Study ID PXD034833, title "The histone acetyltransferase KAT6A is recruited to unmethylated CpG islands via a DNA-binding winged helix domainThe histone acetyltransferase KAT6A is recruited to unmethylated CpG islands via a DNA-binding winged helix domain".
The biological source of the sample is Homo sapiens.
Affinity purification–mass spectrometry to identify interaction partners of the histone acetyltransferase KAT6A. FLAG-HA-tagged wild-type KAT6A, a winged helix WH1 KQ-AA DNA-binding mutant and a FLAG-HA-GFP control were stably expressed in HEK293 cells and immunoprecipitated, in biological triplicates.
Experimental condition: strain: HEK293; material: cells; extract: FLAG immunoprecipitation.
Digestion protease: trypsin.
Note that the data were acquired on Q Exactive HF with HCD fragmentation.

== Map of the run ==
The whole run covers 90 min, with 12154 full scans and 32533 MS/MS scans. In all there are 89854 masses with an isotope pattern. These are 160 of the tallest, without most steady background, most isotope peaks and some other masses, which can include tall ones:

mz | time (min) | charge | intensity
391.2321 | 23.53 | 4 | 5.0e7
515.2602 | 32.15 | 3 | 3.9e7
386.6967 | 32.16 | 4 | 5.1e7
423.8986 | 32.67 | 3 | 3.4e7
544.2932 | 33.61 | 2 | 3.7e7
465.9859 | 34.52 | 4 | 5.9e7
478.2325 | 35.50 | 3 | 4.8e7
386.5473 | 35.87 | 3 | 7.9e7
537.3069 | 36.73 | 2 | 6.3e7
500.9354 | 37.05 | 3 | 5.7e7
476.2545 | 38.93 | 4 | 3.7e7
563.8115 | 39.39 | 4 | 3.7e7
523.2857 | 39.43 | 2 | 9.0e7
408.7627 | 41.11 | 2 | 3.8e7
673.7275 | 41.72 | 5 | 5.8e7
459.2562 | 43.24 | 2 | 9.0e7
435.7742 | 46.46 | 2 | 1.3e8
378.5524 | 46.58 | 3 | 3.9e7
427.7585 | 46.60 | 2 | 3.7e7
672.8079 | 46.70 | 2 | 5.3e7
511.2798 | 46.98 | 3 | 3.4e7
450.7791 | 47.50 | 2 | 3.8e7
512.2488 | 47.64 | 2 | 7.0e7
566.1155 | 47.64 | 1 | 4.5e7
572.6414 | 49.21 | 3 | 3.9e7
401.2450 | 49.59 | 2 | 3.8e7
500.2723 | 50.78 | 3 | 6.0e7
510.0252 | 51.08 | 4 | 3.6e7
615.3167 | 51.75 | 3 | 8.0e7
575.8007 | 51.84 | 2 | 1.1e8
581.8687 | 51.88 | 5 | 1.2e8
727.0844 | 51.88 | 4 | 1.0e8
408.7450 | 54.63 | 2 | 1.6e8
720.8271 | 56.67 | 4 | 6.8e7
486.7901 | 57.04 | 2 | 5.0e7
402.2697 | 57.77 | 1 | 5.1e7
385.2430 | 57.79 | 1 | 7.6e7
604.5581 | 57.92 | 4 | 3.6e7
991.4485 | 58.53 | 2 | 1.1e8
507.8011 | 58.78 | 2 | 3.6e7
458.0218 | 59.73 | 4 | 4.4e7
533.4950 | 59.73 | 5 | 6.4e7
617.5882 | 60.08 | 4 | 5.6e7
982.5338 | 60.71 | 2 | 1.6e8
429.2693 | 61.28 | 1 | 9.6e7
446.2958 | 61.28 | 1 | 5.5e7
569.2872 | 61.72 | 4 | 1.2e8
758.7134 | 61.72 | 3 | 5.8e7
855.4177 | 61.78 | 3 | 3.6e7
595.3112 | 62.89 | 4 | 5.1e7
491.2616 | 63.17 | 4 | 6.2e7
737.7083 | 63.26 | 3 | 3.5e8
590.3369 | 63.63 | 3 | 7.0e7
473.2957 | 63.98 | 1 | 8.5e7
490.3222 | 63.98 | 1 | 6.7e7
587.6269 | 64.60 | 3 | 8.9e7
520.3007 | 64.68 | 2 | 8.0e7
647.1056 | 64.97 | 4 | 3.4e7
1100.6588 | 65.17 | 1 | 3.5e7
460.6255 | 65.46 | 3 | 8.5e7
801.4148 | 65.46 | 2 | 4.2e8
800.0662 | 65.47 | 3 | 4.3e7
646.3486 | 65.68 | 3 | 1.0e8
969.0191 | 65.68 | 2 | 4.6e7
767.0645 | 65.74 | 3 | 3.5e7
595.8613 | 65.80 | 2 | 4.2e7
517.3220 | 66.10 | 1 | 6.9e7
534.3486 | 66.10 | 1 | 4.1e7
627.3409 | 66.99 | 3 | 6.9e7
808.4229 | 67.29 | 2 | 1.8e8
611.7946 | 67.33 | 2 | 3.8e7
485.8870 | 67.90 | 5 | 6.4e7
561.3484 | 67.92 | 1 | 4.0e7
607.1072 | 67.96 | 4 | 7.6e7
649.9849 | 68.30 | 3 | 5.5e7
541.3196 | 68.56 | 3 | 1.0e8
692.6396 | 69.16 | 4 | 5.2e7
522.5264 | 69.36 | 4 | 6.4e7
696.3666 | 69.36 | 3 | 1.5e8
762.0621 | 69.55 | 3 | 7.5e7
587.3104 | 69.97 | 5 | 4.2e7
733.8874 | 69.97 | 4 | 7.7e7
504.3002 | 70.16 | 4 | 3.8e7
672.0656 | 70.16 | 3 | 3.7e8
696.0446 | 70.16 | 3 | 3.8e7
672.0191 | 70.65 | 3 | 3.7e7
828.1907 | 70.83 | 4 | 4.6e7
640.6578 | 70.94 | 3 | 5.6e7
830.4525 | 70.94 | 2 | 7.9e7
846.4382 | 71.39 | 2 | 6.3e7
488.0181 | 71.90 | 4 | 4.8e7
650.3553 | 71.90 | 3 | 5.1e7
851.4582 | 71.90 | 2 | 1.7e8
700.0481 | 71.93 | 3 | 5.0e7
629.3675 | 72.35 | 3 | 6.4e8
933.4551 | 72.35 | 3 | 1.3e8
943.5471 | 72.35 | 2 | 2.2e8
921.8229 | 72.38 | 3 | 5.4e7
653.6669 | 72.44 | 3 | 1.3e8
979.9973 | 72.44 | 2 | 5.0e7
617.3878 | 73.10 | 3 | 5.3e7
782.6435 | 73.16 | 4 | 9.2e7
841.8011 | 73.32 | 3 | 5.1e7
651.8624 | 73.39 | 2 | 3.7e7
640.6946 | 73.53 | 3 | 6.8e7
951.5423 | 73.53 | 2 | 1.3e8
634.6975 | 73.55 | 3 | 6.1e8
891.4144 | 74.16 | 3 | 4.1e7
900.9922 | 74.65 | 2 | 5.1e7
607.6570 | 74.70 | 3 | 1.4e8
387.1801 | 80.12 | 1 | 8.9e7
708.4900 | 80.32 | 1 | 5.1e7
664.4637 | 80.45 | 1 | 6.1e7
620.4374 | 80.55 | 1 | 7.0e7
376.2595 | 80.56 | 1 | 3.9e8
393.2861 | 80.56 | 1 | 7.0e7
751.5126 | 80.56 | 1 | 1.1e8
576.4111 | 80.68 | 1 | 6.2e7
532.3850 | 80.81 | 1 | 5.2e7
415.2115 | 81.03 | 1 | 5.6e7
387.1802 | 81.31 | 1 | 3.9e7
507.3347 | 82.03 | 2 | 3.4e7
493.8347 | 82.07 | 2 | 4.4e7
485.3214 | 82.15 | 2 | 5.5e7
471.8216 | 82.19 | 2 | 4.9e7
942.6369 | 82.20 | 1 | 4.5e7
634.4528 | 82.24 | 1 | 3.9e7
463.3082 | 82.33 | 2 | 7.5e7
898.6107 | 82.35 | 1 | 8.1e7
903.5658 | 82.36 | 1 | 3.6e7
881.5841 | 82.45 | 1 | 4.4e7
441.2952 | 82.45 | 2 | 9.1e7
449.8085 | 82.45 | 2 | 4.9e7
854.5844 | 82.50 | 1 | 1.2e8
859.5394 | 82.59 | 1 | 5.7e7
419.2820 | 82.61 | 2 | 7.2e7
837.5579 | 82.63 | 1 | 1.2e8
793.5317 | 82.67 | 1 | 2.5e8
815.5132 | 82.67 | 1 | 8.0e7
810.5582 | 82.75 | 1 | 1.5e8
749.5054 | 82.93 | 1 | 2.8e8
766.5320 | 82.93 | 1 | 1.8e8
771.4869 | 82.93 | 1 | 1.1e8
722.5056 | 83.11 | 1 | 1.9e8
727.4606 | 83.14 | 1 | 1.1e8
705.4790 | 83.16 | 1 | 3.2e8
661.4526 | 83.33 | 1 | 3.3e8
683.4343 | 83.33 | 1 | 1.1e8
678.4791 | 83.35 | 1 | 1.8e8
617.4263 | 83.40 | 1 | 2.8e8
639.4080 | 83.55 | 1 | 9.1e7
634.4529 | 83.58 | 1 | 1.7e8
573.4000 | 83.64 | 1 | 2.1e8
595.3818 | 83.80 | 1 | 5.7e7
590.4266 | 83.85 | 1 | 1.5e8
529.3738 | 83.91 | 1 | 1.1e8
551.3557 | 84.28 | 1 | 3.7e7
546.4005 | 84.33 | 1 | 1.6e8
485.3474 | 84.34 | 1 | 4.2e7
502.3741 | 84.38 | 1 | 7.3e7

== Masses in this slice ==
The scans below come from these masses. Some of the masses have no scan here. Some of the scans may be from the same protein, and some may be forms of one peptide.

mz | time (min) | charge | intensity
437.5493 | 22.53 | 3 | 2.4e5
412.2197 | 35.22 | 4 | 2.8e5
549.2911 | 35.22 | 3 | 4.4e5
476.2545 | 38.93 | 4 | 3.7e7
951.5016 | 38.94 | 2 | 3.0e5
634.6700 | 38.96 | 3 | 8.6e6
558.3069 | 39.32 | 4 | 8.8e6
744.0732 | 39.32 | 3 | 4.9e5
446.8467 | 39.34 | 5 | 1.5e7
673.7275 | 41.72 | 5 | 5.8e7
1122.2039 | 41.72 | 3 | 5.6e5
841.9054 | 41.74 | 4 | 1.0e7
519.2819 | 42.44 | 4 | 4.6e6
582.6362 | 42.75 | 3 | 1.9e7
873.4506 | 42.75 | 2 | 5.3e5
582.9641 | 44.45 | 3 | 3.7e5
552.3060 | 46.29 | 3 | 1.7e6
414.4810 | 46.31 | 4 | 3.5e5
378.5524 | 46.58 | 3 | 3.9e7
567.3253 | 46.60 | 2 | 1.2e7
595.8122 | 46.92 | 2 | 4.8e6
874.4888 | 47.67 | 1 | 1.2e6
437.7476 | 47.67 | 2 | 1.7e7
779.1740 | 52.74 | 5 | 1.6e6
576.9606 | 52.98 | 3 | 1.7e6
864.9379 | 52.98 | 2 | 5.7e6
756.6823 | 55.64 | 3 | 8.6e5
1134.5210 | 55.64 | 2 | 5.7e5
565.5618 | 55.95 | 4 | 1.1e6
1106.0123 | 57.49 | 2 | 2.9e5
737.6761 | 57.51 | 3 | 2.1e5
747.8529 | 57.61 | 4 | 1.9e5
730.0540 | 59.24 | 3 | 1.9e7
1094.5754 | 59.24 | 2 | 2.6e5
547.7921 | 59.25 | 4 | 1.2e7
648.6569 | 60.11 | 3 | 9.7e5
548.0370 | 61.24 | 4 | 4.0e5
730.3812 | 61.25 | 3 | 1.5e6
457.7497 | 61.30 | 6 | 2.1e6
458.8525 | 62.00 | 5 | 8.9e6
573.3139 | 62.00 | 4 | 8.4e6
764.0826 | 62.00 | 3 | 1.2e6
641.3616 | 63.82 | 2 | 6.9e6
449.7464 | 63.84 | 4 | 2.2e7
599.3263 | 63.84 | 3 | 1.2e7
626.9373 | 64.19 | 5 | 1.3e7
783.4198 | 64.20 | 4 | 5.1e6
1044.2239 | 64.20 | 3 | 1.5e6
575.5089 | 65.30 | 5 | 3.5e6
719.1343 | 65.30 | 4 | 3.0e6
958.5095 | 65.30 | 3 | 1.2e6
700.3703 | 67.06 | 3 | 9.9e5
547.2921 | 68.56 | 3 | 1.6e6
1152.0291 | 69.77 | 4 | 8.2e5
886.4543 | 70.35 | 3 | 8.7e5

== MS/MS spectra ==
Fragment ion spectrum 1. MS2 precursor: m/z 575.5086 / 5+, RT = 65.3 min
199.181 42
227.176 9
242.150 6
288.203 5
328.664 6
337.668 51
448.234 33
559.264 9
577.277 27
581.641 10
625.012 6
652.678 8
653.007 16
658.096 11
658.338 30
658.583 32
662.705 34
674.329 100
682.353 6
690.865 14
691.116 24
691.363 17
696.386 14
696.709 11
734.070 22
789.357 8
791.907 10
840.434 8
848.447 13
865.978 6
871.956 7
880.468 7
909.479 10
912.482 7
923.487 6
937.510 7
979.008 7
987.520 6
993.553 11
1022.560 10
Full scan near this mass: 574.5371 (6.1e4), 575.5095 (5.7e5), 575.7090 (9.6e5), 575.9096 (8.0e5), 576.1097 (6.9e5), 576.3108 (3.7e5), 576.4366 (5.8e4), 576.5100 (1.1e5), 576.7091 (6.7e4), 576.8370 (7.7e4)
Marked peaks: 288.203 is y2; 448.234 is y3; 577.277 is y4; 674.329 is y5; 337.668 is y5(2+); 789.357 is y6; 791.907 is y13(2+); 848.447 is y14(2+); 912.482 is y15(2+); 840.434 is y21(3+); 227.176 is b2; 993.553 is b17(2+); 662.705 is b17(3+); 734.070 is b19(3+); 559.264 is y4-H2O; 328.664 is y5-H2O(2+); 199.181 is a2; 242.150 is internal-IQ
Proposed peptide: LIQDHMAKLQLNLRPVDVDPEC(cam)LR
Certainty: 0.99

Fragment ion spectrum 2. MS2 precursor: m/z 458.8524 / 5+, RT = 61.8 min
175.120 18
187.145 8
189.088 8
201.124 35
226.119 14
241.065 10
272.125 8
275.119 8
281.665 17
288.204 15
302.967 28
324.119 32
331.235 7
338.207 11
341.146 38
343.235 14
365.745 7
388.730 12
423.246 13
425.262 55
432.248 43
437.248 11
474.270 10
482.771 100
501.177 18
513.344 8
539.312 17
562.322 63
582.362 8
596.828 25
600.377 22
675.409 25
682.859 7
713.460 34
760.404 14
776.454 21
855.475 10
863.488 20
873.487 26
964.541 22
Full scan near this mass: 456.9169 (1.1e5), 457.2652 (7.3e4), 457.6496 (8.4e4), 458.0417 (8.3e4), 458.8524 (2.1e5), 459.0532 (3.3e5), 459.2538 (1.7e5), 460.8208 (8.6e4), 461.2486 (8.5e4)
Marked peaks: 175.120 is y1; 288.204 is y2; 425.262 is y3; 562.322 is y4; 281.665 is y4(2+); 675.409 is y5; 338.207 is y5(2+); 776.454 is y6; 388.730 is y6(2+); 863.488 is y7; 432.248 is y7(2+); 964.541 is y8; 482.771 is y8(2+); 539.312 is y9(2+); 596.828 is y10(2+); 201.124 is b2; 600.377 is b6; 713.460 is b7; 873.487 is b8; 437.248 is b8(2+); 423.246 is y7-H2O(2+); 582.362 is b6-H2O; 855.475 is b8-H2O; 189.088 is internal-TS; 226.119 is internal-PQ; 341.146 is internal-PQD; 343.235 is internal-KLT; 501.177 is internal-C(cam)PQD
Proposed peptide: LSKLTGIC(cam)PQDITSTLHHLR
Certainty: 0.99

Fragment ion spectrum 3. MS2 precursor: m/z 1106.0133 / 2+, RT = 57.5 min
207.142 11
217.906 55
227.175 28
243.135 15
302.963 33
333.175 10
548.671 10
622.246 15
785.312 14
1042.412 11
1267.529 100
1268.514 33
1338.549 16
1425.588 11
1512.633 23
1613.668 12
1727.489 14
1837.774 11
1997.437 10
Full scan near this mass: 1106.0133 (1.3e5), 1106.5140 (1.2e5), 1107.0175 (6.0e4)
Marked peaks: 333.175 is y3; 622.246 is y6; 785.312 is y7; 1042.412 is y9; 1267.529 is y11; 1338.549 is y12; 1425.588 is y13; 1512.633 is y14; 1613.668 is y15; 227.175 is b2; 243.135 is internal-LE
Proposed peptide: LLLEETSSAPQEQYGECGEK
Certainty: 0.99

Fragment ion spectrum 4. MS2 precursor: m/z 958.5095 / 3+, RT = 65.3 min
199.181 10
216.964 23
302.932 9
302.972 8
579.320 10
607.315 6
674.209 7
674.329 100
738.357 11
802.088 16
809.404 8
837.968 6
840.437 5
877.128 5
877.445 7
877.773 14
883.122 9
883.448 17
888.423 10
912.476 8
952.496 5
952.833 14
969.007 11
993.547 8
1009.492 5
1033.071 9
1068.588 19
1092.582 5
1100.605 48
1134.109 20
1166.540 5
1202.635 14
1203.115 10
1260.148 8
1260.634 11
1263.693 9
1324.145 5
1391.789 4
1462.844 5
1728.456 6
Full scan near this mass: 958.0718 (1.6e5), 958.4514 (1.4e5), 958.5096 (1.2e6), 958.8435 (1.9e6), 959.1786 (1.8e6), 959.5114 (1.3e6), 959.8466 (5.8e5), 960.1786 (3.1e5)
Same neutral mass as scan 1, at another charge and at about the same time. Recurring here: that scan's b17(2+), y5, y15(2+) and y21(3+).
Marked peaks: 674.329 is y5; 888.423 is y7; 912.476 is y15(2+); 969.007 is y16(2+); 1033.071 is y17(2+); 1068.588 is y18(2+); 1134.109 is y19(2+); 1202.635 is y20(2+); 1260.148 is y21(2+); 840.437 is y21(3+); 883.122 is y22(3+); 607.315 is b5; 738.357 is b6; 809.404 is b7; 837.968 is b14(2+); 993.547 is b17(2+); 1100.605 is b19(2+); 199.181 is a2; 952.496 is precursor-H2O(3+); 952.833 is precursor-NH3(3+)
Proposed peptide: LIQDHMAKLQLNLRPVDVDPEC(cam)LR
Certainty: 0.90

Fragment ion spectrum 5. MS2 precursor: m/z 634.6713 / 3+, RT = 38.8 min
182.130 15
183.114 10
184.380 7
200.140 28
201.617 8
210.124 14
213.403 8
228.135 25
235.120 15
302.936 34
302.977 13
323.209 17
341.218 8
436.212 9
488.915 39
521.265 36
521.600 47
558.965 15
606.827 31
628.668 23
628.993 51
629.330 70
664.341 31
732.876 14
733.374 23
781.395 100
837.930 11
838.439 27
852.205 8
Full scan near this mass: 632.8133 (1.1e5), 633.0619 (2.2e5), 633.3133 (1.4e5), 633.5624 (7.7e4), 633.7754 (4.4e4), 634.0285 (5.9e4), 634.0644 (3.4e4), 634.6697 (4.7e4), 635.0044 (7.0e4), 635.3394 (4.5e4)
Marked peaks: 606.827 is y11(2+); 664.341 is y12(2+); 732.876 is y13(2+); 781.395 is y14(2+); 521.265 is y14(3+); 837.930 is y15(2+); 558.965 is y15(3+); 228.135 is b2; 341.218 is b3; 210.124 is b2-H2O; 323.209 is b3-H2O; 200.140 is a2; 628.668 is precursor-H2O(3+); 628.993 is precursor-NH3(3+); 235.120 is internal-PH; 521.600 is y14(3+) iso1; 629.330 is precursor-NH3(3+) iso1; 733.374 is y13(2+) iso1
Proposed peptide: QVLPHDSLPANSQPSRR
Certainty: 0.90

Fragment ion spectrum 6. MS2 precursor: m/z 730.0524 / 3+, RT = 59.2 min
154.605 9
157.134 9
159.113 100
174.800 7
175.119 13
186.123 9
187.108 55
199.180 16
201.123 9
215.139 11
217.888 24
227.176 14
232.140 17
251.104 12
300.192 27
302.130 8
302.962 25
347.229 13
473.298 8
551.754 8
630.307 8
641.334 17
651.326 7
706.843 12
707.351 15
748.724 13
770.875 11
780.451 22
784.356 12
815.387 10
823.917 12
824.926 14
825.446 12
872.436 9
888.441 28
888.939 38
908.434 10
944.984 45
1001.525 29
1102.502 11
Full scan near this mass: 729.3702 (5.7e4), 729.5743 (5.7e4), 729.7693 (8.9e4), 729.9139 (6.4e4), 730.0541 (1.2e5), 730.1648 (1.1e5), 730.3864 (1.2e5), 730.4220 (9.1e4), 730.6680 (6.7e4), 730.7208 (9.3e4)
Marked peaks: 347.229 is y3; 823.917 is y13(2+); 888.441 is y14(2+); 944.984 is y15(2+); 1001.525 is y16(2+); 187.108 is b2; 300.192 is b3; 159.113 is a2; 199.180 is internal-IL-CO; 201.123 is internal-IS; 227.176 is internal-IL; 888.939 is y14(2+) iso1
Proposed peptide: SVILEC(cam)LYHQNDKQISIK
Certainty: 0.90

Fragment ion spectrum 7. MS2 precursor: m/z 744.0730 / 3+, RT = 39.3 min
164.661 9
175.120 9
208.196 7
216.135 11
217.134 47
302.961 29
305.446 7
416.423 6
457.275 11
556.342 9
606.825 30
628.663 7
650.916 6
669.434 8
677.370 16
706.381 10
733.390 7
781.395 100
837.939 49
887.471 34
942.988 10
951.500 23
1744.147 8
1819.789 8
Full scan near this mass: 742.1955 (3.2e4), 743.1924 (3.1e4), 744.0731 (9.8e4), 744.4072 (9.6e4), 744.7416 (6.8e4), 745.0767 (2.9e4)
Against scan 5, the neutral mass is about 328.21 Da heavier. Recurring here: scan 5's y11(2+), y14(2+) and y15(2+). Shifted by that mass: that scan's b2 to 556.342 (b5 here), b3 to 669.434 (b6 here).
Marked peaks: 175.120 is y1; 606.825 is y11(2+); 781.395 is y14(2+); 837.939 is y15(2+); 887.471 is y16(2+); 951.500 is y17(2+); 677.370 is y18(3+); 706.381 is y19(3+); 457.275 is b4; 556.342 is b5; 669.434 is b6; 942.988 is y17-NH3(2+); 216.135 is internal-SK
Proposed peptide: LSKQVLPHDSLPANSQPSRR
Certainty: 0.90

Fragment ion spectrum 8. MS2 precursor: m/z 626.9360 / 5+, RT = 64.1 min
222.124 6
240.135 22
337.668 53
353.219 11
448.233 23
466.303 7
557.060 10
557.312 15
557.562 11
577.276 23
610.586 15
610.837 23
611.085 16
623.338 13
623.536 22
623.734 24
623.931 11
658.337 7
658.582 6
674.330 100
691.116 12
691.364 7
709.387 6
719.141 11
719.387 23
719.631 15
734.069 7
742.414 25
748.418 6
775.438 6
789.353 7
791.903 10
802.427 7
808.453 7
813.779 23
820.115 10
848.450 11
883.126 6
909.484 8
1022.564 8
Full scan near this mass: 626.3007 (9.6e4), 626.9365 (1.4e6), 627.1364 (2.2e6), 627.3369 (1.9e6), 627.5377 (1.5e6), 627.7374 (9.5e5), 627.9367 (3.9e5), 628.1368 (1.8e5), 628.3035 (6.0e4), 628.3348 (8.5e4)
Compared with scan 1, the neutral mass is about 257.14 Da heavier. Recurring here: scan 1's y3, y4, y5, y5(2+), y6, y13(2+) and y14(2+). Moved by the same mass, divided by the ion's charge: scan 1's b17(3+) to 748.418 (b19(3+) here).
Marked peaks: 448.233 is y3; 577.276 is y4; 674.330 is y5; 337.668 is y5(2+); 789.353 is y6; 791.903 is y13(2+); 848.450 is y14(2+); 883.126 is y22(3+); 748.418 is b19(3+); 240.135 is b2-H2O; 353.219 is b3-H2O; 466.303 is b4-H2O; 709.387 is b6-H2O; 623.338 is precursor-H2O(5+); 623.536 is precursor-NH3(5+); 623.734 is precursor-NH3(5+) iso1; 623.931 is precursor-NH3(5+) iso2
Proposed peptide: EKLIQDHMAKLQLNLRPVDVDPEC(cam)LR
Certainty: 0.90

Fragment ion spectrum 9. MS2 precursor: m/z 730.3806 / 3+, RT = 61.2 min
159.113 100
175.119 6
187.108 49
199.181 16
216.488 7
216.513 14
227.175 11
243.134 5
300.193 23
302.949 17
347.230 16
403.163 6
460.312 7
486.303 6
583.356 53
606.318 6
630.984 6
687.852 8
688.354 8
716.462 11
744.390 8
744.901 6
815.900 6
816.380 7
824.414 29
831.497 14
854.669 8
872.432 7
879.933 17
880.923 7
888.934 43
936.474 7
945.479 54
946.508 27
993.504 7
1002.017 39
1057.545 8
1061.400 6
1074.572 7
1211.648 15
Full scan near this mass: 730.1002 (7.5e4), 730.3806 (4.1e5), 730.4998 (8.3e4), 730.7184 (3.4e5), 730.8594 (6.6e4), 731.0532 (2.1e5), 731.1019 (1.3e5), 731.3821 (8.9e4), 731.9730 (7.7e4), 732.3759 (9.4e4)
Against scan 6, the neutral mass is about 0.98 Da heavier. Shared peaks include scan 6's b2, b3 and y3. Moved by the same mass, divided by the ion's charge: that scan's y13(2+) to 824.414, y14(2+) to 888.934, y15(2+) to 945.479, y16(2+) to 1002.017.
Marked peaks: 347.230 is y3; 460.312 is y4; 716.462 is y6; 831.497 is y7; 946.508 is y8; 1074.572 is y9; 1211.648 is y10; 606.318 is y10(2+); 687.852 is y11(2+); 744.390 is y12(2+); 824.414 is y13(2+); 888.934 is y14(2+); 945.479 is y15(2+); 1002.017 is y16(2+); 187.108 is b2; 300.193 is b3; 1057.545 is y9-NH3; 815.900 is y13-NH3(2+); 879.933 is y14-H2O(2+); 936.474 is y15-H2O(2+); 993.504 is y16-NH3(2+); 159.113 is a2; 199.181 is internal-IL-CO; 227.175 is internal-IL; 243.134 is internal-LE; 403.163 is internal-LEC(cam); 688.354 is y11(2+) iso1
Proposed peptide: SVILEC(cam)LYHQN(deam)DKQISIK
Certainty: 0.95

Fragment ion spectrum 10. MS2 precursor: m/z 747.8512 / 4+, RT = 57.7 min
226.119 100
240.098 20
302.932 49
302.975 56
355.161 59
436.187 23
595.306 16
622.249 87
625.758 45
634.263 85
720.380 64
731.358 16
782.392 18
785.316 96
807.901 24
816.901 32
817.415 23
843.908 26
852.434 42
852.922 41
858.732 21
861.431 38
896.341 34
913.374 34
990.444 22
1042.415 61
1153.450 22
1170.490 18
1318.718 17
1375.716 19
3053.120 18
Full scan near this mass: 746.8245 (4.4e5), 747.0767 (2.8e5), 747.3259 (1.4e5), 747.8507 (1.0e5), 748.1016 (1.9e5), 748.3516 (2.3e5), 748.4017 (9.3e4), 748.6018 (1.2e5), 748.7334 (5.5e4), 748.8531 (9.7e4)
Against scan 3, the neutral mass is about 777.36 Da heavier. Recurring here: scan 3's y6, y7 and y9.
Marked peaks: 436.187 is y4; 622.249 is y6; 785.316 is y7; 913.374 is y8; 1042.415 is y9; 1170.490 is y10; 634.263 is y11(2+); 1375.716 is b12; 782.392 is b14(2+); 861.431 is b16(2+); 896.341 is y8-NH3; 1153.450 is y10-NH3; 625.758 is y11-NH3(2+); 816.901 is b15-H2O(2+); 817.415 is b15-NH3(2+); 852.434 is b16-H2O(2+); 852.922 is b16-NH3(2+); 226.119 is internal-PQ; 355.161 is internal-PQE
Proposed peptide: FGDKDSKLLLEETSSAPQEQYGECGEK
Certainty: 0.90

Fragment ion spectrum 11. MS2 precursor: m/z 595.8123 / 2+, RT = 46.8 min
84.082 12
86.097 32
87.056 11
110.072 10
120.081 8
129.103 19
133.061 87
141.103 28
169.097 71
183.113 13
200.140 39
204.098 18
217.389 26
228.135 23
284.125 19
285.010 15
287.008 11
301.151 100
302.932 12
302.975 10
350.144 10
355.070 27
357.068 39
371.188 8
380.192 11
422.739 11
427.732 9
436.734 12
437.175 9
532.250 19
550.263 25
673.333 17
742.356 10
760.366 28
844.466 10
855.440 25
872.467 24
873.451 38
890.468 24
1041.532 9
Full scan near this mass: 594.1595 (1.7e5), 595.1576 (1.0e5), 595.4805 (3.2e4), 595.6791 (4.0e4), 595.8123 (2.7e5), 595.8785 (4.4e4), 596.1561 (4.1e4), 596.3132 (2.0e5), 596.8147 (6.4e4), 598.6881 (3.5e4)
Marked peaks: 133.061 is y1; 204.098 is y2; 301.151 is y3; 228.135 is b2; 890.468 is b8; 284.125 is y3-NH3; 673.333 is b6-NH3; 760.366 is b7-NH3; 380.192 is b7-H2O(2+); 872.467 is b8-H2O; 873.451 is b8-NH3; 436.734 is b8-H2O(2+); 1041.532 is b10-NH3; 200.140 is a2; 141.103 is internal-PA-CO; 169.097 is internal-PA; 350.144 is internal-PHD; 437.175 is internal-PHDS; 550.263 is internal-PHDSL; 86.097 is imm. L/I; 87.056 is imm. N; 110.072 is imm. H
Proposed peptide: QVLPHDSLPAN
Certainty: 0.75

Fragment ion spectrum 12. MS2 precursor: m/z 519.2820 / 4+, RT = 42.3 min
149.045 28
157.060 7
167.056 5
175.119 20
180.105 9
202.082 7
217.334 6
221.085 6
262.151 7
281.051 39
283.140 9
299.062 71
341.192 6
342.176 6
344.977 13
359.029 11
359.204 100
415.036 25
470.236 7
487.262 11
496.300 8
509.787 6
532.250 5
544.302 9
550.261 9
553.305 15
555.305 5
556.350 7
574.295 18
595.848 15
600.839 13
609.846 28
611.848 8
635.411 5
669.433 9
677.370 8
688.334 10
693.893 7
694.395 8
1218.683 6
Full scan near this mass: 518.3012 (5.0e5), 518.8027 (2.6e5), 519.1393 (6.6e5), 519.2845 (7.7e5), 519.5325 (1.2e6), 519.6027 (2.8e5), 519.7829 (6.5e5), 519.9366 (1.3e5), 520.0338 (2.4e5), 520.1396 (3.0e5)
Compared with scan 7, the neutral mass is about 156.10 Da lighter. Recurring here: scan 7's b5, b6 and y1.
Marked peaks: 175.119 is y1; 262.151 is y2; 359.204 is y3; 180.105 is y3(2+); 487.262 is y4; 574.295 is y5; 688.334 is y6; 556.350 is b5; 669.433 is b6; 509.787 is b9(2+); 553.305 is b10(2+); 1218.683 is b11; 609.846 is b11(2+); 693.893 is b13(2+); 341.192 is y3-H2O; 342.176 is y3-NH3; 470.236 is y4-NH3; 544.302 is b10-H2O(2+); 600.839 is b11-H2O(2+); 202.082 is internal-NS; 283.140 is internal-PAN; 550.261 is internal-PHDSL; 694.395 is b13(2+) iso1
Proposed peptide: LSKQVLPHDSLPANSQPSR
Certainty: 0.99

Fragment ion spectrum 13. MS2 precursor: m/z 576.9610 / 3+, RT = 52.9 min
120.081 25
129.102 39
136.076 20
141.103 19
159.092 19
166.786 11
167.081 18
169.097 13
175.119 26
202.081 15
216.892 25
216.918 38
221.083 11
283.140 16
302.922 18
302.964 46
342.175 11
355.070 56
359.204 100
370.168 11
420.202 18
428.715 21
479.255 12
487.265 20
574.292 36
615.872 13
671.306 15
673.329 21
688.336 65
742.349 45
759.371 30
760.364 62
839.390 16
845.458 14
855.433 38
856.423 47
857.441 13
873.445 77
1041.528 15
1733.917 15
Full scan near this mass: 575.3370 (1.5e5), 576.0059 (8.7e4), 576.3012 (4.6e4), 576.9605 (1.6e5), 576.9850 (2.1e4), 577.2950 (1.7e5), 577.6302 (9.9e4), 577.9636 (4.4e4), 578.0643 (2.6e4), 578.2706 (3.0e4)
Against scan 12, the neutral mass is about 345.24 Da lighter. The peaks in common include that scan's y1, y3, y4, y5 and y6. Moved by the same mass: scan 12's b11 to 873.445 (b8 here).
Marked peaks: 175.119 is y1; 359.204 is y3; 487.265 is y4; 574.292 is y5; 688.336 is y6; 759.371 is y7; 856.423 is y8; 428.715 is y8(2+); 673.329 is b6; 760.364 is b7; 873.445 is b8; 1041.528 is b10; 342.175 is y3-NH3; 671.306 is y6-NH3; 839.390 is y8-NH3; 420.202 is y8-NH3(2+); 742.349 is b7-H2O; 855.433 is b8-H2O; 141.103 is internal-PA-CO; 169.097 is internal-PA; 202.081 is internal-NS; 283.140 is internal-PAN
Proposed peptide: (pyro)-QVLPHDSLPANSQPSR
Certainty: 0.99

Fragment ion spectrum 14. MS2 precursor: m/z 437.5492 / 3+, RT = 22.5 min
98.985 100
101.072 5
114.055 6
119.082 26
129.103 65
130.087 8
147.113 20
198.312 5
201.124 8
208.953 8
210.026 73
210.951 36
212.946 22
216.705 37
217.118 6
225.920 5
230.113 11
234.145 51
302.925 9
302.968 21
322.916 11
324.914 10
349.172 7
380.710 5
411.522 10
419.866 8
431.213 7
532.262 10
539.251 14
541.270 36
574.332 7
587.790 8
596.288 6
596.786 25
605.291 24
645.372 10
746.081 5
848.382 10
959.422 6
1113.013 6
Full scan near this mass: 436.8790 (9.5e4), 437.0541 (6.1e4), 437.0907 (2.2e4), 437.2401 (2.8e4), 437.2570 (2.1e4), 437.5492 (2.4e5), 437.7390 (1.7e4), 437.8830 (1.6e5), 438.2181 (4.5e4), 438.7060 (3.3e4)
Marked peaks: 147.113 is y1; 234.145 is y2; 349.172 is y3; 541.270 is y9(2+); 605.291 is y10(2+); 230.113 is b2; 539.251 is b9(2+); 129.103 is y1-H2O; 130.087 is y1-NH3; 217.118 is y2-NH3; 532.262 is y9-H2O(2+); 596.288 is y10-H2O(2+); 596.786 is y10-NH3(2+); 101.072 is imm. Q
Proposed peptide: TQERFGDKDSK
Certainty: 0.99

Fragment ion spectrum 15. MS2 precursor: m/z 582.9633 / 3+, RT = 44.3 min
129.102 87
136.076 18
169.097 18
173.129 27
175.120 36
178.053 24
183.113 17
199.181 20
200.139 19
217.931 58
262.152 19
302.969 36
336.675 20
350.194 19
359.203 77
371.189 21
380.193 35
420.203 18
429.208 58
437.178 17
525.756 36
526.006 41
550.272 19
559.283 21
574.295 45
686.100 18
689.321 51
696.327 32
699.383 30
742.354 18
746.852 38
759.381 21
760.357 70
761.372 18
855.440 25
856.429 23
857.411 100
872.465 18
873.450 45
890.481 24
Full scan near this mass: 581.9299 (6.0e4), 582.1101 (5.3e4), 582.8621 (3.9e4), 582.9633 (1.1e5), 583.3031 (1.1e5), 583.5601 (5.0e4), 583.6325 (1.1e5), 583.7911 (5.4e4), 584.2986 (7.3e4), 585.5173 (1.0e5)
Against scan 13, the neutral mass is about 18.01 Da heavier. The peaks in common include that scan's y1, y3 and y5.
Marked peaks: 175.120 is y1; 262.152 is y2; 359.203 is y3; 574.295 is y5; 689.321 is y6; 760.357 is y7; 857.411 is y8; 429.208 is y8(2+); 890.481 is b8; 742.354 is y7-H2O; 420.203 is y8-H2O(2+); 336.675 is b6-H2O(2+); 759.381 is b7-H2O; 380.193 is b7-H2O(2+); 872.465 is b8-H2O; 873.450 is b8-NH3; 200.139 is a2; 169.097 is internal-PA; 437.178 is internal-PHDS
Proposed peptide: QVLPHDSLPAN(deam)SQPSR
Certainty: 0.90

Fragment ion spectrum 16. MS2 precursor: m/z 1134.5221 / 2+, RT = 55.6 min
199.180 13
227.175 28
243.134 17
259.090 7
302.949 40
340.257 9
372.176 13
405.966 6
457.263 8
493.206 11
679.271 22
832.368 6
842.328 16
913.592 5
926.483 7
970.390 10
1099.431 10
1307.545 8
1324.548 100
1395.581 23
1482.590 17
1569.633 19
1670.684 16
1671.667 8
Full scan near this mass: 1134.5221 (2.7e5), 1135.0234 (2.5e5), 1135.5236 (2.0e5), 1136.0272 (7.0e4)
Against scan 3, this peptide measures about 57.02 Da heavier. Shared peaks include that scan's b2. Shifted by that mass: that scan's y6 to 679.271, y7 to 842.328, y9 to 1099.431, y11 to 1324.548, y12 to 1395.581.
Marked peaks: 493.206 is y4; 679.271 is y6; 842.328 is y7; 970.390 is y8; 1099.431 is y9; 1324.548 is y11; 1395.581 is y12; 1482.590 is y13; 1569.633 is y14; 1670.684 is y15; 227.175 is b2; 340.257 is b3; 926.483 is b9-H2O; 199.180 is a2; 243.134 is internal-LE; 259.090 is internal-EE; 372.176 is internal-LEE
Proposed peptide: LLLEETSSAPQEQYGEC(cam)GEK
Certainty: 0.99

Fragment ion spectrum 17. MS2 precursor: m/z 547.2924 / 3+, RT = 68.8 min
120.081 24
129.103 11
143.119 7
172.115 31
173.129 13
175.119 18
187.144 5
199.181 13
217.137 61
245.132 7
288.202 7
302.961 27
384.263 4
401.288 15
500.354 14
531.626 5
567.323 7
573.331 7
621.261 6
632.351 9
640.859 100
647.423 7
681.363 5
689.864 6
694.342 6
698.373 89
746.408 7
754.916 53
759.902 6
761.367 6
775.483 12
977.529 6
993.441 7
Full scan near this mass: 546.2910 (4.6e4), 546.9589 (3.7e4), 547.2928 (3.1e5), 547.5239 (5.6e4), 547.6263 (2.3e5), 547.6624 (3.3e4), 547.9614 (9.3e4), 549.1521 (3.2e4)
Marked peaks: 175.119 is y1; 288.202 is y2; 401.288 is y3; 500.354 is y4; 647.423 is y5; 775.483 is y6; 977.529 is y8; 567.323 is y9(2+); 640.859 is y10(2+); 698.373 is y11(2+); 754.916 is y12(2+); 245.132 is b2; 993.441 is b8; 384.263 is y3-NH3; 632.351 is y10-NH3(2+); 689.864 is y11-NH3(2+); 746.408 is y12-NH3(2+); 217.137 is a2; 120.081 is imm. F
Proposed peptide: MLDFRSDQFVIIR
Certainty: 0.99

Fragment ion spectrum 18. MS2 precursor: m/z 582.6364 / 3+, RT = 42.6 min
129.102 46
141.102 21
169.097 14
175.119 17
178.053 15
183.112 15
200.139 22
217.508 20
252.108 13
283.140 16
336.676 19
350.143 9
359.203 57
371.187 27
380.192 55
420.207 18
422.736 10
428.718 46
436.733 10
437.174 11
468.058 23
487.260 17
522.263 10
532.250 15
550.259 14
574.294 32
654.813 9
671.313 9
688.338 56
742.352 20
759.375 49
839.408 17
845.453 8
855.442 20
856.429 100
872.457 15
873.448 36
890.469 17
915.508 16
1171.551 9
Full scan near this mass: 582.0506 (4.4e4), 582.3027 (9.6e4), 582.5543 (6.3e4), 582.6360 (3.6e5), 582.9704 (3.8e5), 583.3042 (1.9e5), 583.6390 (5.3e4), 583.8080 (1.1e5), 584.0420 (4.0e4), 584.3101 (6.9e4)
Relative to scan 15, this peptide measures about 0.98 Da lighter. Shared peaks include scan 15's b8, y1, y3 and y5. Moved by the same mass, divided by the ion's charge: scan 15's y6 to 688.338, y7 to 759.375, y8 to 856.429, y8(2+) to 428.718.
Marked peaks: 175.119 is y1; 359.203 is y3; 487.260 is y4; 574.294 is y5; 688.338 is y6; 759.375 is y7; 380.192 is y7(2+); 856.429 is y8; 428.718 is y8(2+); 654.813 is y12(2+); 890.469 is b8; 671.313 is y6-NH3; 742.352 is y7-NH3; 371.187 is y7-H2O(2+); 839.408 is y8-NH3; 420.207 is y8-NH3(2+); 336.676 is b6-H2O(2+); 872.457 is b8-H2O; 873.448 is b8-NH3; 436.733 is b8-H2O(2+); 200.139 is a2; 141.102 is internal-PA-CO; 169.097 is internal-PA; 283.140 is internal-PAN; 350.143 is internal-PHD; 550.259 is internal-PHDSL
Proposed peptide: QVLPHDSLPANSQPSR
Certainty: 0.99

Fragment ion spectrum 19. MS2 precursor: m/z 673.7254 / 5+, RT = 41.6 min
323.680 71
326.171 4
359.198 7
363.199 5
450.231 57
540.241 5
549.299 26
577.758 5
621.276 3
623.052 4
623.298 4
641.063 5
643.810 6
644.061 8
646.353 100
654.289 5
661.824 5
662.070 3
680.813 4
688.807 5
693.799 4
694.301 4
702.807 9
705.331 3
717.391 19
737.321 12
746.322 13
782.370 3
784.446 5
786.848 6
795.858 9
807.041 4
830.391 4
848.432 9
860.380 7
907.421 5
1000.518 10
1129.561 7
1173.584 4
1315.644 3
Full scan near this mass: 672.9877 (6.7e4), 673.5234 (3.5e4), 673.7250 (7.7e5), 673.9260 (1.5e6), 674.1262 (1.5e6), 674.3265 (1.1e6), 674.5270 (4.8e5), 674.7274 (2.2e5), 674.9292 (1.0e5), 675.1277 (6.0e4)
Marked peaks: 363.199 is y3; 450.231 is y4; 549.299 is y5; 646.353 is y6; 323.680 is y6(2+); 717.391 is y7; 359.198 is y7(2+); 848.432 is y8; 1173.584 is y11; 540.241 is b5; 654.289 is b6; 577.758 is b10(2+); 621.276 is b11(2+); 702.807 is b12(2+); 746.322 is b13(2+); 795.858 is b14(2+); 860.380 is b15(2+); 693.799 is b12-H2O(2+); 737.321 is b13-H2O(2+); 786.848 is b14-H2O(2+); 326.171 is internal-PEV; 694.301 is b12-H2O(2+) iso1
Proposed peptide: SVSHENKEQDSYSVESEKKPEVMAPVSSTR
Certainty: 0.99

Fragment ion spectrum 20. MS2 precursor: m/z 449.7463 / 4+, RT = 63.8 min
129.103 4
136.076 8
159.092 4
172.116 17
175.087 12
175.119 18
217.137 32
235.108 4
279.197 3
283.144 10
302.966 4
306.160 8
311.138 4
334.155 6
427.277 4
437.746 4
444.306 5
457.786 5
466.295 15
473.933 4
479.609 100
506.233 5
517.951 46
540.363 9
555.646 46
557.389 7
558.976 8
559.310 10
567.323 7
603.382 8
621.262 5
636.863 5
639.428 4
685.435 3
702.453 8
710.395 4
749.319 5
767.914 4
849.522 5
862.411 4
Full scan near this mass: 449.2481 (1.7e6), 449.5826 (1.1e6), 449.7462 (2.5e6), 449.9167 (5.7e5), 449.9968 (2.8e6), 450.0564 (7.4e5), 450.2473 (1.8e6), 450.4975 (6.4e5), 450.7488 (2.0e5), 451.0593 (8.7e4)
Compared with scan 17, the neutral mass is about 156.10 Da heavier. Shared peaks include that scan's y1. Moved by the same mass: that scan's y2 to 444.306 (y3 here), y3 to 557.389 (y4 here).
Marked peaks: 175.119 is y1; 444.306 is y3; 557.389 is y4; 279.197 is y4(2+); 466.295 is y7(2+); 567.323 is y9(2+); 479.609 is y11(3+); 517.951 is y12(3+); 555.646 is y13(3+); 427.277 is y3-NH3; 540.363 is y4-NH3; 639.428 is y5-NH3; 457.786 is y7-NH3(2+); 636.863 is y10-NH3(2+); 710.395 is y11-NH3(2+); 767.914 is y12-NH3(2+); 217.137 is a2; 506.233 is internal-DFRS
Proposed peptide: MLDFRSDQFVIIRR
Certainty: 0.99

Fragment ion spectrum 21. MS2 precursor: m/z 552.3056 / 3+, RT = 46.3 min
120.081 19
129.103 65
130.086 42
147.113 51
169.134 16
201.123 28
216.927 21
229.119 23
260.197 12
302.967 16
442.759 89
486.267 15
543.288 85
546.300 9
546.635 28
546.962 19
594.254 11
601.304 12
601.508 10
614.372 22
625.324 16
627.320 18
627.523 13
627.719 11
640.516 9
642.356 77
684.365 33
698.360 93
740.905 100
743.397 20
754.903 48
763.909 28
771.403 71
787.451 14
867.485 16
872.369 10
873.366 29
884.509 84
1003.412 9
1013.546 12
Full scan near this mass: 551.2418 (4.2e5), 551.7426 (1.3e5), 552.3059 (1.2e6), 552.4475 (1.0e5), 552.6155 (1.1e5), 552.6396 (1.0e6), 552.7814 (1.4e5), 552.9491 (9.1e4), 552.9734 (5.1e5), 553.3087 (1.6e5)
Marked peaks: 147.113 is y1; 260.197 is y2; 787.451 is y6; 884.509 is y7; 442.759 is y7(2+); 1013.546 is y8; 486.267 is b4; 543.288 is b5; 642.356 is b6; 771.403 is b7; 698.360 is b12(2+); 754.903 is b13(2+); 129.103 is y1-H2O; 130.086 is y1-NH3; 867.485 is y7-NH3; 740.905 is y13-H2O(2+); 546.300 is precursor-H2O(3+); 546.635 is precursor-NH3(3+); 201.123 is internal-LS; 229.119 is internal-VE; 625.324 is internal-PWRGQ
Proposed peptide: RLSEGVEPWRGQLK
Certainty: 0.99

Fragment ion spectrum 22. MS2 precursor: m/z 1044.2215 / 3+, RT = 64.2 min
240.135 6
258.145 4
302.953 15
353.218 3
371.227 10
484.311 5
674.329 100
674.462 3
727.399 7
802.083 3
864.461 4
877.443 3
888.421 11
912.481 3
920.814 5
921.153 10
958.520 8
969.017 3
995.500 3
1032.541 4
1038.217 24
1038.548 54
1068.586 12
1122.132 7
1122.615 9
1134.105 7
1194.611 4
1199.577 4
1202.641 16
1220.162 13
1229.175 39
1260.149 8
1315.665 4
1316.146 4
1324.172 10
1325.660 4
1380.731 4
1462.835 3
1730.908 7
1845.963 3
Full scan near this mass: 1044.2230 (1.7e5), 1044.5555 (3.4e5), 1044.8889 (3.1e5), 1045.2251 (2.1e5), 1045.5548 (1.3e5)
Compared with scan 4, the neutral mass is about 257.14 Da heavier. The peaks in common include that scan's y5, y7, y15(2+), y16(2+), y18(2+), y19(2+), y20(2+) and y21(2+). Moved by the same mass, divided by the ion's charge: scan 4's b5 to 864.461 (b7 here), b6 to 995.500 (b8 here), b17(2+) to 1122.132 (b19(2+) here), b19(2+) to 1229.175 (b21(2+) here).
Marked peaks: 674.329 is y5; 888.421 is y7; 1199.577 is y10; 912.481 is y15(2+); 969.017 is y16(2+); 1068.586 is y18(2+); 1134.105 is y19(2+); 1202.641 is y20(2+); 1260.149 is y21(2+); 1324.172 is y22(2+); 1380.731 is y23(2+); 920.814 is y23(3+); 258.145 is b2; 371.227 is b3; 484.311 is b4; 727.399 is b6; 864.461 is b7; 995.500 is b8; 1194.611 is b10; 1122.132 is b19(2+); 1229.175 is b21(2+); 1315.665 is y22-NH3(2+); 240.135 is b2-H2O; 353.218 is b3-H2O; 1220.162 is b21-H2O(2+); 1038.217 is precursor-H2O(3+); 1038.548 is precursor-NH3(3+); 921.153 is y23(3+) iso1
Proposed peptide: EKLIQDHMAKLQLNLRPVDVDPEC(cam)LR
Certainty: 0.90

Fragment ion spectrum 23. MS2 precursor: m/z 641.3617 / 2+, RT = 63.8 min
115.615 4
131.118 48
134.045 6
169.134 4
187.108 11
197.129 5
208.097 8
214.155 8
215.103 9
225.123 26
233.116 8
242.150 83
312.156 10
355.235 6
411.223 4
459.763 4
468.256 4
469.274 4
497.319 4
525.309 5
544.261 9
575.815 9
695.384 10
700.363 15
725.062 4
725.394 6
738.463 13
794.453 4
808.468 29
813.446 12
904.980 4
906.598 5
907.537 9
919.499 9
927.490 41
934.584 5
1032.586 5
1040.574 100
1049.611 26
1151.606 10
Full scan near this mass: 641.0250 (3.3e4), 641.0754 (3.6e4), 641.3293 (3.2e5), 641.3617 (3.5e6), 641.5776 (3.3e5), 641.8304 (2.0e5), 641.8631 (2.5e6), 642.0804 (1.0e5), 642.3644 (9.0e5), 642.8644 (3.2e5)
Marked peaks: 134.045 is y1; 233.116 is y2; 544.261 is y5; 700.363 is y6; 813.446 is y7; 927.490 is y8; 1040.574 is y9; 242.150 is b2; 355.235 is b3; 469.274 is b4; 738.463 is b6; 934.584 is b8; 1049.611 is b9; 525.309 is b9(2+); 215.103 is y2-H2O; 1151.606 is y10-NH3; 575.815 is y10-H2O(2+); 225.123 is b2-NH3; 1032.586 is b9-NH3; 214.155 is a2; 169.134 is internal-PV-CO; 197.129 is internal-PV; 312.156 is internal-PVD; 411.223 is internal-PVDV; 468.256 is internal-RPVD; 497.319 is internal-LNLR
Proposed peptide: LQLNLRPVDVD
Certainty: 0.99

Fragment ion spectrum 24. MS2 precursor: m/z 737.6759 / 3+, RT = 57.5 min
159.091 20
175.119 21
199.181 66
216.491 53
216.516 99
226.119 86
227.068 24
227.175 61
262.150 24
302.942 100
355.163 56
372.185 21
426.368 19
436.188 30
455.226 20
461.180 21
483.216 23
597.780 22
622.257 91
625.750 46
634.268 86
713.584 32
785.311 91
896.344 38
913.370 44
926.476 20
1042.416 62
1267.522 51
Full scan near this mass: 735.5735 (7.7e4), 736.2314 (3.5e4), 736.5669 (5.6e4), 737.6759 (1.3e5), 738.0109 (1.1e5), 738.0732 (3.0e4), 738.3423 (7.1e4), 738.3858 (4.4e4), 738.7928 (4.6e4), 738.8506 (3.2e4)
The same neutral mass as scan 3, in a different charge state and at about the same time. Recurring here: scan 3's b2, y6, y7, y9 and y11.
Marked peaks: 436.188 is y4; 622.257 is y6; 785.311 is y7; 913.370 is y8; 1042.416 is y9; 1267.522 is y11; 634.268 is y11(2+); 227.175 is b2; 896.344 is y8-NH3; 625.750 is y11-NH3(2+); 926.476 is b9-H2O; 199.181 is a2; 226.119 is internal-PQ; 355.163 is internal-PQE
Proposed peptide: LLLEETSSAPQEQYGECGEK
Certainty: 0.90

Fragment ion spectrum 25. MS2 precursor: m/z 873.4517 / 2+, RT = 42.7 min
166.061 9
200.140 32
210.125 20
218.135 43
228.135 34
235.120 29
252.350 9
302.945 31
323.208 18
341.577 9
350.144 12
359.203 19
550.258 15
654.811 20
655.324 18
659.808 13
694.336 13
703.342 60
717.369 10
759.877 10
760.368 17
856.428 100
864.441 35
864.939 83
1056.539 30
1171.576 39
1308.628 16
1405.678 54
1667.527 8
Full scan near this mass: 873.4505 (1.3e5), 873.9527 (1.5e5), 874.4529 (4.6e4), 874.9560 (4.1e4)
The same neutral mass as scan 18, at another charge and at about the same time. Shared peaks include that scan's y3, y8 and y12(2+).
Marked peaks: 359.203 is y3; 856.428 is y8; 1056.539 is y10; 1171.576 is y11; 1308.628 is y12; 654.811 is y12(2+); 1405.678 is y13; 703.342 is y13(2+); 759.877 is y14(2+); 228.135 is b2; 694.336 is y13-H2O(2+); 210.125 is b2-H2O; 323.208 is b3-H2O; 760.368 is b7-NH3; 200.140 is a2; 864.441 is precursor-H2O(2+); 864.939 is precursor-NH3(2+); 235.120 is internal-PH; 350.144 is internal-PHD; 550.258 is internal-PHDSL
Proposed peptide: QVLPHDSLPANSQPSR
Certainty: 0.90

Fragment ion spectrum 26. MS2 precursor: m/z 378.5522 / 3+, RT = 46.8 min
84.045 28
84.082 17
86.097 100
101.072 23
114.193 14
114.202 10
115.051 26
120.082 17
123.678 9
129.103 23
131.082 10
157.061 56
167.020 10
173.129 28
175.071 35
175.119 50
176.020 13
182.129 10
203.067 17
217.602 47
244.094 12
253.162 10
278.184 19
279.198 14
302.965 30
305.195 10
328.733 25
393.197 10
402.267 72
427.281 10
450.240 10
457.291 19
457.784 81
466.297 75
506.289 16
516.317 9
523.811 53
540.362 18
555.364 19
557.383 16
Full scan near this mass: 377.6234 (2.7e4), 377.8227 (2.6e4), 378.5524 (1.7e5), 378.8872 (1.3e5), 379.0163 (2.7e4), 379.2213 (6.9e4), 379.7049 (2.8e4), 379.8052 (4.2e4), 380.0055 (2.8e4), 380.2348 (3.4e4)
Compared with scan 20, this peptide measures about 662.32 Da lighter. Shared peaks include scan 20's y1, y4(2+) and y7(2+).
Marked peaks: 175.119 is y1; 279.198 is y4(2+); 328.733 is y5(2+); 402.267 is y6(2+); 466.297 is y7(2+); 523.811 is y8(2+); 203.067 is b2; 427.281 is y3-NH3; 540.362 is y4-NH3; 457.784 is y7-NH3(2+); 175.071 is a2; 244.094 is internal-DQ; 84.045 is imm. Q-NH3; 86.097 is imm. L/I; 101.072 is imm. Q; 120.082 is imm. F
Proposed peptide: SDQFVIIRR
Certainty: 0.99

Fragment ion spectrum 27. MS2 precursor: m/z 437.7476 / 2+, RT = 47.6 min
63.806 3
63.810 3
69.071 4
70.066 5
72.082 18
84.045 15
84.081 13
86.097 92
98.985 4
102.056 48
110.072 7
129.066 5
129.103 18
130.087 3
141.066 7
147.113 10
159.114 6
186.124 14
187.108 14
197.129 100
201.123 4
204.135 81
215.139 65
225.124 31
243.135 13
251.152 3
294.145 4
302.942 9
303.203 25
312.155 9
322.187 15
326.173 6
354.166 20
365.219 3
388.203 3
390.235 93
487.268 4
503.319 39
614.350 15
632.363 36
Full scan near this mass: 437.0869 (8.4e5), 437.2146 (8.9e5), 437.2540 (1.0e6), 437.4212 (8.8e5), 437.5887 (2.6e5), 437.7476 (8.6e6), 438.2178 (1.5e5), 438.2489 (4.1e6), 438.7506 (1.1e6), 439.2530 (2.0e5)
Marked peaks: 147.113 is y1; 204.135 is y2; 303.203 is y3; 390.235 is y4; 503.319 is y5; 632.363 is y6; 243.135 is b2; 129.103 is y1-H2O; 130.087 is y1-NH3; 186.124 is y2-H2O; 187.108 is y2-NH3; 614.350 is y6-H2O; 225.124 is b2-H2O; 354.166 is b3-H2O; 102.056 is a1; 215.139 is a2; 201.123 is internal-IS; 72.082 is imm. V; 84.045 is imm. E-H2O; 84.081 is imm. K-NH3; 86.097 is imm. L/I
Proposed peptide: ELEISVGK
Certainty: 0.99

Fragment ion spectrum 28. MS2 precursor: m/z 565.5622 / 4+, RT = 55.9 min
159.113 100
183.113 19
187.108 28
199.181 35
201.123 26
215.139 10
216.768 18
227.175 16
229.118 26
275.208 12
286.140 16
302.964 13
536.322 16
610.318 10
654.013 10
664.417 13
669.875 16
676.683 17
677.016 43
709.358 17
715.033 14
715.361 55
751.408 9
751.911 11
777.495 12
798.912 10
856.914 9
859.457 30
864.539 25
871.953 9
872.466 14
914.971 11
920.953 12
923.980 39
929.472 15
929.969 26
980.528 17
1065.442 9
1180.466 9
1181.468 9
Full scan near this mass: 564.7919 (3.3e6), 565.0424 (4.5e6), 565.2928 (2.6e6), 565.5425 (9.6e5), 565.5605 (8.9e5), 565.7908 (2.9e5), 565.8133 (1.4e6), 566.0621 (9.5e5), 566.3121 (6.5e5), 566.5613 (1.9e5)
Compared with scan 6, this peptide measures about 71.08 Da heavier. The peaks in common include scan 6's b2. Shifted by that mass, divided by the ion's charge: that scan's y13(2+) to 859.457 (y14(2+) here), y14(2+) to 923.980 (y15(2+) here), y15(2+) to 980.528 (y16(2+) here).
Marked peaks: 275.208 is y2; 159.113 is y4(3+); 669.875 is y11(2+); 751.408 is y12(2+); 859.457 is y14(2+); 923.980 is y15(2+); 980.528 is y16(2+); 654.013 is y16(3+); 187.108 is b2; 914.971 is y15-H2O(2+); 751.911 is y12(2+) iso1
Proposed peptide: SVILECLYHQNDKQISIKK
Certainty: 0.90

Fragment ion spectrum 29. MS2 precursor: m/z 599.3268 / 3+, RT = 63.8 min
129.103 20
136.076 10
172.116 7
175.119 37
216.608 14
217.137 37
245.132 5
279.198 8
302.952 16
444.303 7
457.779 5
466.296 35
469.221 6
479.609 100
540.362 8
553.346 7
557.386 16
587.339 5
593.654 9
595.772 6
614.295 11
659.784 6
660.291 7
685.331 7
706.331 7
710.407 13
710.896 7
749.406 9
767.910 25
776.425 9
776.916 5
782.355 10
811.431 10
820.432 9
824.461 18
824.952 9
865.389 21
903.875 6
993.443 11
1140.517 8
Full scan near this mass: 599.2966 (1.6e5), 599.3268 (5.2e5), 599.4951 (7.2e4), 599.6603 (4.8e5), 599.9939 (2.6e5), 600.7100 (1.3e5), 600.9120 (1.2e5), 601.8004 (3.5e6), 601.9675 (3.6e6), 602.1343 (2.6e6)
The same neutral mass as scan 20, at another charge and at about the same time. The peaks in common include scan 20's y1, y3, y4, y4(2+), y7(2+) and y11(3+).
Marked peaks: 175.119 is y1; 444.303 is y3; 557.386 is y4; 279.198 is y4(2+); 466.296 is y7(2+); 479.609 is y11(3+); 776.425 is y12(2+); 245.132 is b2; 865.389 is b7; 993.443 is b8; 1140.517 is b9; 811.431 is b13(2+); 540.362 is y4-NH3; 457.779 is y7-NH3(2+); 767.910 is y12-NH3(2+); 824.461 is y13-NH3(2+); 217.137 is a2; 593.654 is precursor-NH3(3+)
Proposed peptide: MLDFRSDQFVIIRR
Certainty: 0.99

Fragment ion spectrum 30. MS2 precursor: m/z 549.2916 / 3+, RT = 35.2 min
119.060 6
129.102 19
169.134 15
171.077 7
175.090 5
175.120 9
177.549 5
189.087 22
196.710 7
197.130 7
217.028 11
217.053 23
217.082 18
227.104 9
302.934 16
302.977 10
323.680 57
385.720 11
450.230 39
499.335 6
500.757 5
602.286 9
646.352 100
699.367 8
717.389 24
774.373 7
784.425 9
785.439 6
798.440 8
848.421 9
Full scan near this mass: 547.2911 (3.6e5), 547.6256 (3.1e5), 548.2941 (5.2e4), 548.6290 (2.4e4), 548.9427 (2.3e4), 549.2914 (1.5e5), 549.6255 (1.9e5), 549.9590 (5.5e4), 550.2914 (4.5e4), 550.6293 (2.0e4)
Against scan 19, this peptide measures about 1718.74 Da lighter. Shared peaks include that scan's y4, y6, y6(2+), y7 and y8.
Marked peaks: 175.120 is y1; 450.230 is y4; 646.352 is y6; 323.680 is y6(2+); 717.389 is y7; 848.421 is y8; 217.082 is b2; 699.367 is b6; 798.440 is b7; 500.757 is b9(2+); 189.087 is a2; 169.134 is internal-PV-CO; 197.130 is internal-PV; 227.104 is internal-PE
Proposed peptide: SEKKPEVMAPVSSTR
Certainty: 0.99

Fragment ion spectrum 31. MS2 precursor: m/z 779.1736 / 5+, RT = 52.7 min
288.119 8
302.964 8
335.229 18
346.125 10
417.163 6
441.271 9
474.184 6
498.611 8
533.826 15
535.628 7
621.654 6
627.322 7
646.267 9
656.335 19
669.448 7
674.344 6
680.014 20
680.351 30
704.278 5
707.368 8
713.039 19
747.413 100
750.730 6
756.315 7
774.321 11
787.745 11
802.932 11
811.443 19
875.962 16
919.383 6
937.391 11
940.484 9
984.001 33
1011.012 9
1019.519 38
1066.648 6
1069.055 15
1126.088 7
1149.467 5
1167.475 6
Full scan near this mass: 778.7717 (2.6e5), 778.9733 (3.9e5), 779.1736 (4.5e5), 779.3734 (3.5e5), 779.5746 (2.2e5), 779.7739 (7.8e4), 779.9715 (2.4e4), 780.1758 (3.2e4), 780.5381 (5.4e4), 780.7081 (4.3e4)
Marked peaks: 669.448 is y5; 335.229 is y5(2+); 441.271 is y7(2+); 1066.648 is y9; 533.826 is y9(2+); 747.413 is y13(2+); 498.611 is y13(3+); 811.443 is y14(2+); 875.962 is y15(2+); 940.484 is y16(2+); 627.322 is y16(3+); 984.001 is y17(2+); 656.335 is y17(3+); 1019.519 is y18(2+); 680.014 is y18(3+); 1069.055 is y19(2+); 713.039 is y19(3+); 750.730 is y20(3+); 288.119 is b3; 646.267 is b6; 774.321 is b7; 937.391 is b8; 1167.475 is b10; 802.932 is y14-NH3(2+); 1011.012 is y18-NH3(2+); 756.315 is b7-H2O; 919.383 is b8-H2O; 1149.467 is b10-H2O; 346.125 is internal-ESE; 417.163 is internal-ASEE; 474.184 is internal-SEEQ; 680.351 is y18(3+) iso1
Proposed peptide: SEATQEQYTESEEQLVASEEQPSQDGKPDLPKRR via the M+2 peak
Certainty: 0.90

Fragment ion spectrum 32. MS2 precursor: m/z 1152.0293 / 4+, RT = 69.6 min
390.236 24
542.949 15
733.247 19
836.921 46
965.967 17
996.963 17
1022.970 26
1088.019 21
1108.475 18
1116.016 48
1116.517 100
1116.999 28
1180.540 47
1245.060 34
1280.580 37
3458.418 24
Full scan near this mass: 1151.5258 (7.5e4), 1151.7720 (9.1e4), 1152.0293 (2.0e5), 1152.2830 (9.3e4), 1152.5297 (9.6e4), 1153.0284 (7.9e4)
Marked peaks: 390.236 is y4; 836.921 is y14(2+); 965.967 is y16(2+); 1116.016 is y19(2+); 1180.540 is y20(2+); 1245.060 is y21(2+); 1280.580 is y22(2+); 1116.517 is y19(2+) iso1
Proposed peptide: WTPVIVSNSVVSEEEEEEAEEGENEEPQC(cam)QERELEISVGK via the M+2 peak
Certainty: 0.60

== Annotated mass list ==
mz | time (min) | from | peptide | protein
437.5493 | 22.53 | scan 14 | TQERFGDKDSK | KAT6A
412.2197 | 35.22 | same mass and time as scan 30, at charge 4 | SEKKPEVMAPVSSTR | KAT6A
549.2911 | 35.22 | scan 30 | SEKKPEVMAPVSSTR | KAT6A
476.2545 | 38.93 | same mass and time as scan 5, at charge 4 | QVLPHDSLPANSQPSRR | KAT6A
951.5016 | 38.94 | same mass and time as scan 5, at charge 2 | QVLPHDSLPANSQPSRR | KAT6A
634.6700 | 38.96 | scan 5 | QVLPHDSLPANSQPSRR | KAT6A
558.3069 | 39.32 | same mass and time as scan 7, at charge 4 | LSKQVLPHDSLPANSQPSRR | KAT6A
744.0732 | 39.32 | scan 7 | LSKQVLPHDSLPANSQPSRR | KAT6A
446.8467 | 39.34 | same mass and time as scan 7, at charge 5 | LSKQVLPHDSLPANSQPSRR | KAT6A
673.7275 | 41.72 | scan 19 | SVSHENKEQDSYSVESEKKPEVMAPVSSTR | KAT6A
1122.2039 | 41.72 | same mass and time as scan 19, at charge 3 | SVSHENKEQDSYSVESEKKPEVMAPVSSTR | KAT6A
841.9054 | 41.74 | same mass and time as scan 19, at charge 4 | SVSHENKEQDSYSVESEKKPEVMAPVSSTR | KAT6A
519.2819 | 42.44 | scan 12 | LSKQVLPHDSLPANSQPSR | KAT6A
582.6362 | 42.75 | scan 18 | QVLPHDSLPANSQPSR | KAT6A
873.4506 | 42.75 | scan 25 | QVLPHDSLPANSQPSR | KAT6A
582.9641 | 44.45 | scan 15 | QVLPHDSLPAN(deam)SQPSR | KAT6A
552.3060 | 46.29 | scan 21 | RLSEGVEPWRGQLK | KAT6A
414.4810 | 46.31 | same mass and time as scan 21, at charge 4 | RLSEGVEPWRGQLK | KAT6A
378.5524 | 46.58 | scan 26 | SDQFVIIRR | KAT6A
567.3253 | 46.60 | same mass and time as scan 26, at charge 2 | SDQFVIIRR | KAT6A
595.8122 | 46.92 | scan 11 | QVLPHDSLPAN (uncertain) | KAT6A, if the peptide is right
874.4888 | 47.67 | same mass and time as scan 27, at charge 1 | ELEISVGK | KAT6A
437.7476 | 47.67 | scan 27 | ELEISVGK | KAT6A
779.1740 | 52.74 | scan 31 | SEATQEQYTESEEQLVASEEQPSQDGKPDLPKRR via the M+2 peak | KAT6A
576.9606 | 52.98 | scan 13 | (pyro)-QVLPHDSLPANSQPSR | KAT6A
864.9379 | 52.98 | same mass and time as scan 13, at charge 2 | (pyro)-QVLPHDSLPANSQPSR | KAT6A
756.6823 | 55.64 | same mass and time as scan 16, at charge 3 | LLLEETSSAPQEQYGEC(cam)GEK | KAT6A
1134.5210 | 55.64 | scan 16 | LLLEETSSAPQEQYGEC(cam)GEK | KAT6A
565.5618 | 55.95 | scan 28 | SVILECLYHQNDKQISIKK | KAT6A
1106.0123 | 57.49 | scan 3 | LLLEETSSAPQEQYGECGEK | KAT6A
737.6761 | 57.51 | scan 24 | LLLEETSSAPQEQYGECGEK | KAT6A
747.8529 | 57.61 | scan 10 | FGDKDSKLLLEETSSAPQEQYGECGEK | KAT6A
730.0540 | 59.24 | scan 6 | SVILEC(cam)LYHQNDKQISIK | KAT6A
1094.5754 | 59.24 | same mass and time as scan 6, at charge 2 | SVILEC(cam)LYHQNDKQISIK | KAT6A
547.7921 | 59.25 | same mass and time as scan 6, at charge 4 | SVILEC(cam)LYHQNDKQISIK | KAT6A
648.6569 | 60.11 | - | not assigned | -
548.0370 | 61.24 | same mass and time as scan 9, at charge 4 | SVILEC(cam)LYHQN(deam)DKQISIK | KAT6A
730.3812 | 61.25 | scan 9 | SVILEC(cam)LYHQN(deam)DKQISIK | KAT6A
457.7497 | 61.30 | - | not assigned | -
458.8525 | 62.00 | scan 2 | LSKLTGIC(cam)PQDITSTLHHLR | KAT6A
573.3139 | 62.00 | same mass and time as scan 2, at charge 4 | LSKLTGIC(cam)PQDITSTLHHLR | KAT6A
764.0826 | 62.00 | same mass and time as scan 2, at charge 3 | LSKLTGIC(cam)PQDITSTLHHLR | KAT6A
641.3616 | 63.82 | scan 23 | LQLNLRPVDVD | KAT6A
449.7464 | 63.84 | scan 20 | MLDFRSDQFVIIRR | KAT6A
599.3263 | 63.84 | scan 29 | MLDFRSDQFVIIRR | KAT6A
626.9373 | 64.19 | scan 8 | EKLIQDHMAKLQLNLRPVDVDPEC(cam)LR | KAT6A
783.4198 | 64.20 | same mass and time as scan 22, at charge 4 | EKLIQDHMAKLQLNLRPVDVDPEC(cam)LR | KAT6A
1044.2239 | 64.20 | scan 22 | EKLIQDHMAKLQLNLRPVDVDPEC(cam)LR | KAT6A
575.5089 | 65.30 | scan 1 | LIQDHMAKLQLNLRPVDVDPEC(cam)LR | KAT6A
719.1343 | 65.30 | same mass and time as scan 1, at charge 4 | LIQDHMAKLQLNLRPVDVDPEC(cam)LR | KAT6A
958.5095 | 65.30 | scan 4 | LIQDHMAKLQLNLRPVDVDPEC(cam)LR | KAT6A
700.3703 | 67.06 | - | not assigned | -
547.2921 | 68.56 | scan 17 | MLDFRSDQFVIIR | KAT6A
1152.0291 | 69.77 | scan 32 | WTPVIVSNSVVSEEEEEEAEEGENEEPQC(cam)QERELEISVGK via the M+2 peak (uncertain) | KAT6A, if the peptide is right
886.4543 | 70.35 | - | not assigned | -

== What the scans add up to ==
- Scans 1, 2, 3, 4, 5, 6, 7, 8, 9, 10, 12, 13, 14, 15, 16, 17, 18, 19, 20, 21, 22, 23, 24, 25, 26, 27, 28, 29, 30 and 31: 21 peptides of Histone acetyltransferase KAT6A (KAT6A, Q92794). These scans cover residues 697-775, 808-865 and 875-952 of its 2004 residues. Scans 11 and 32 may belong here too.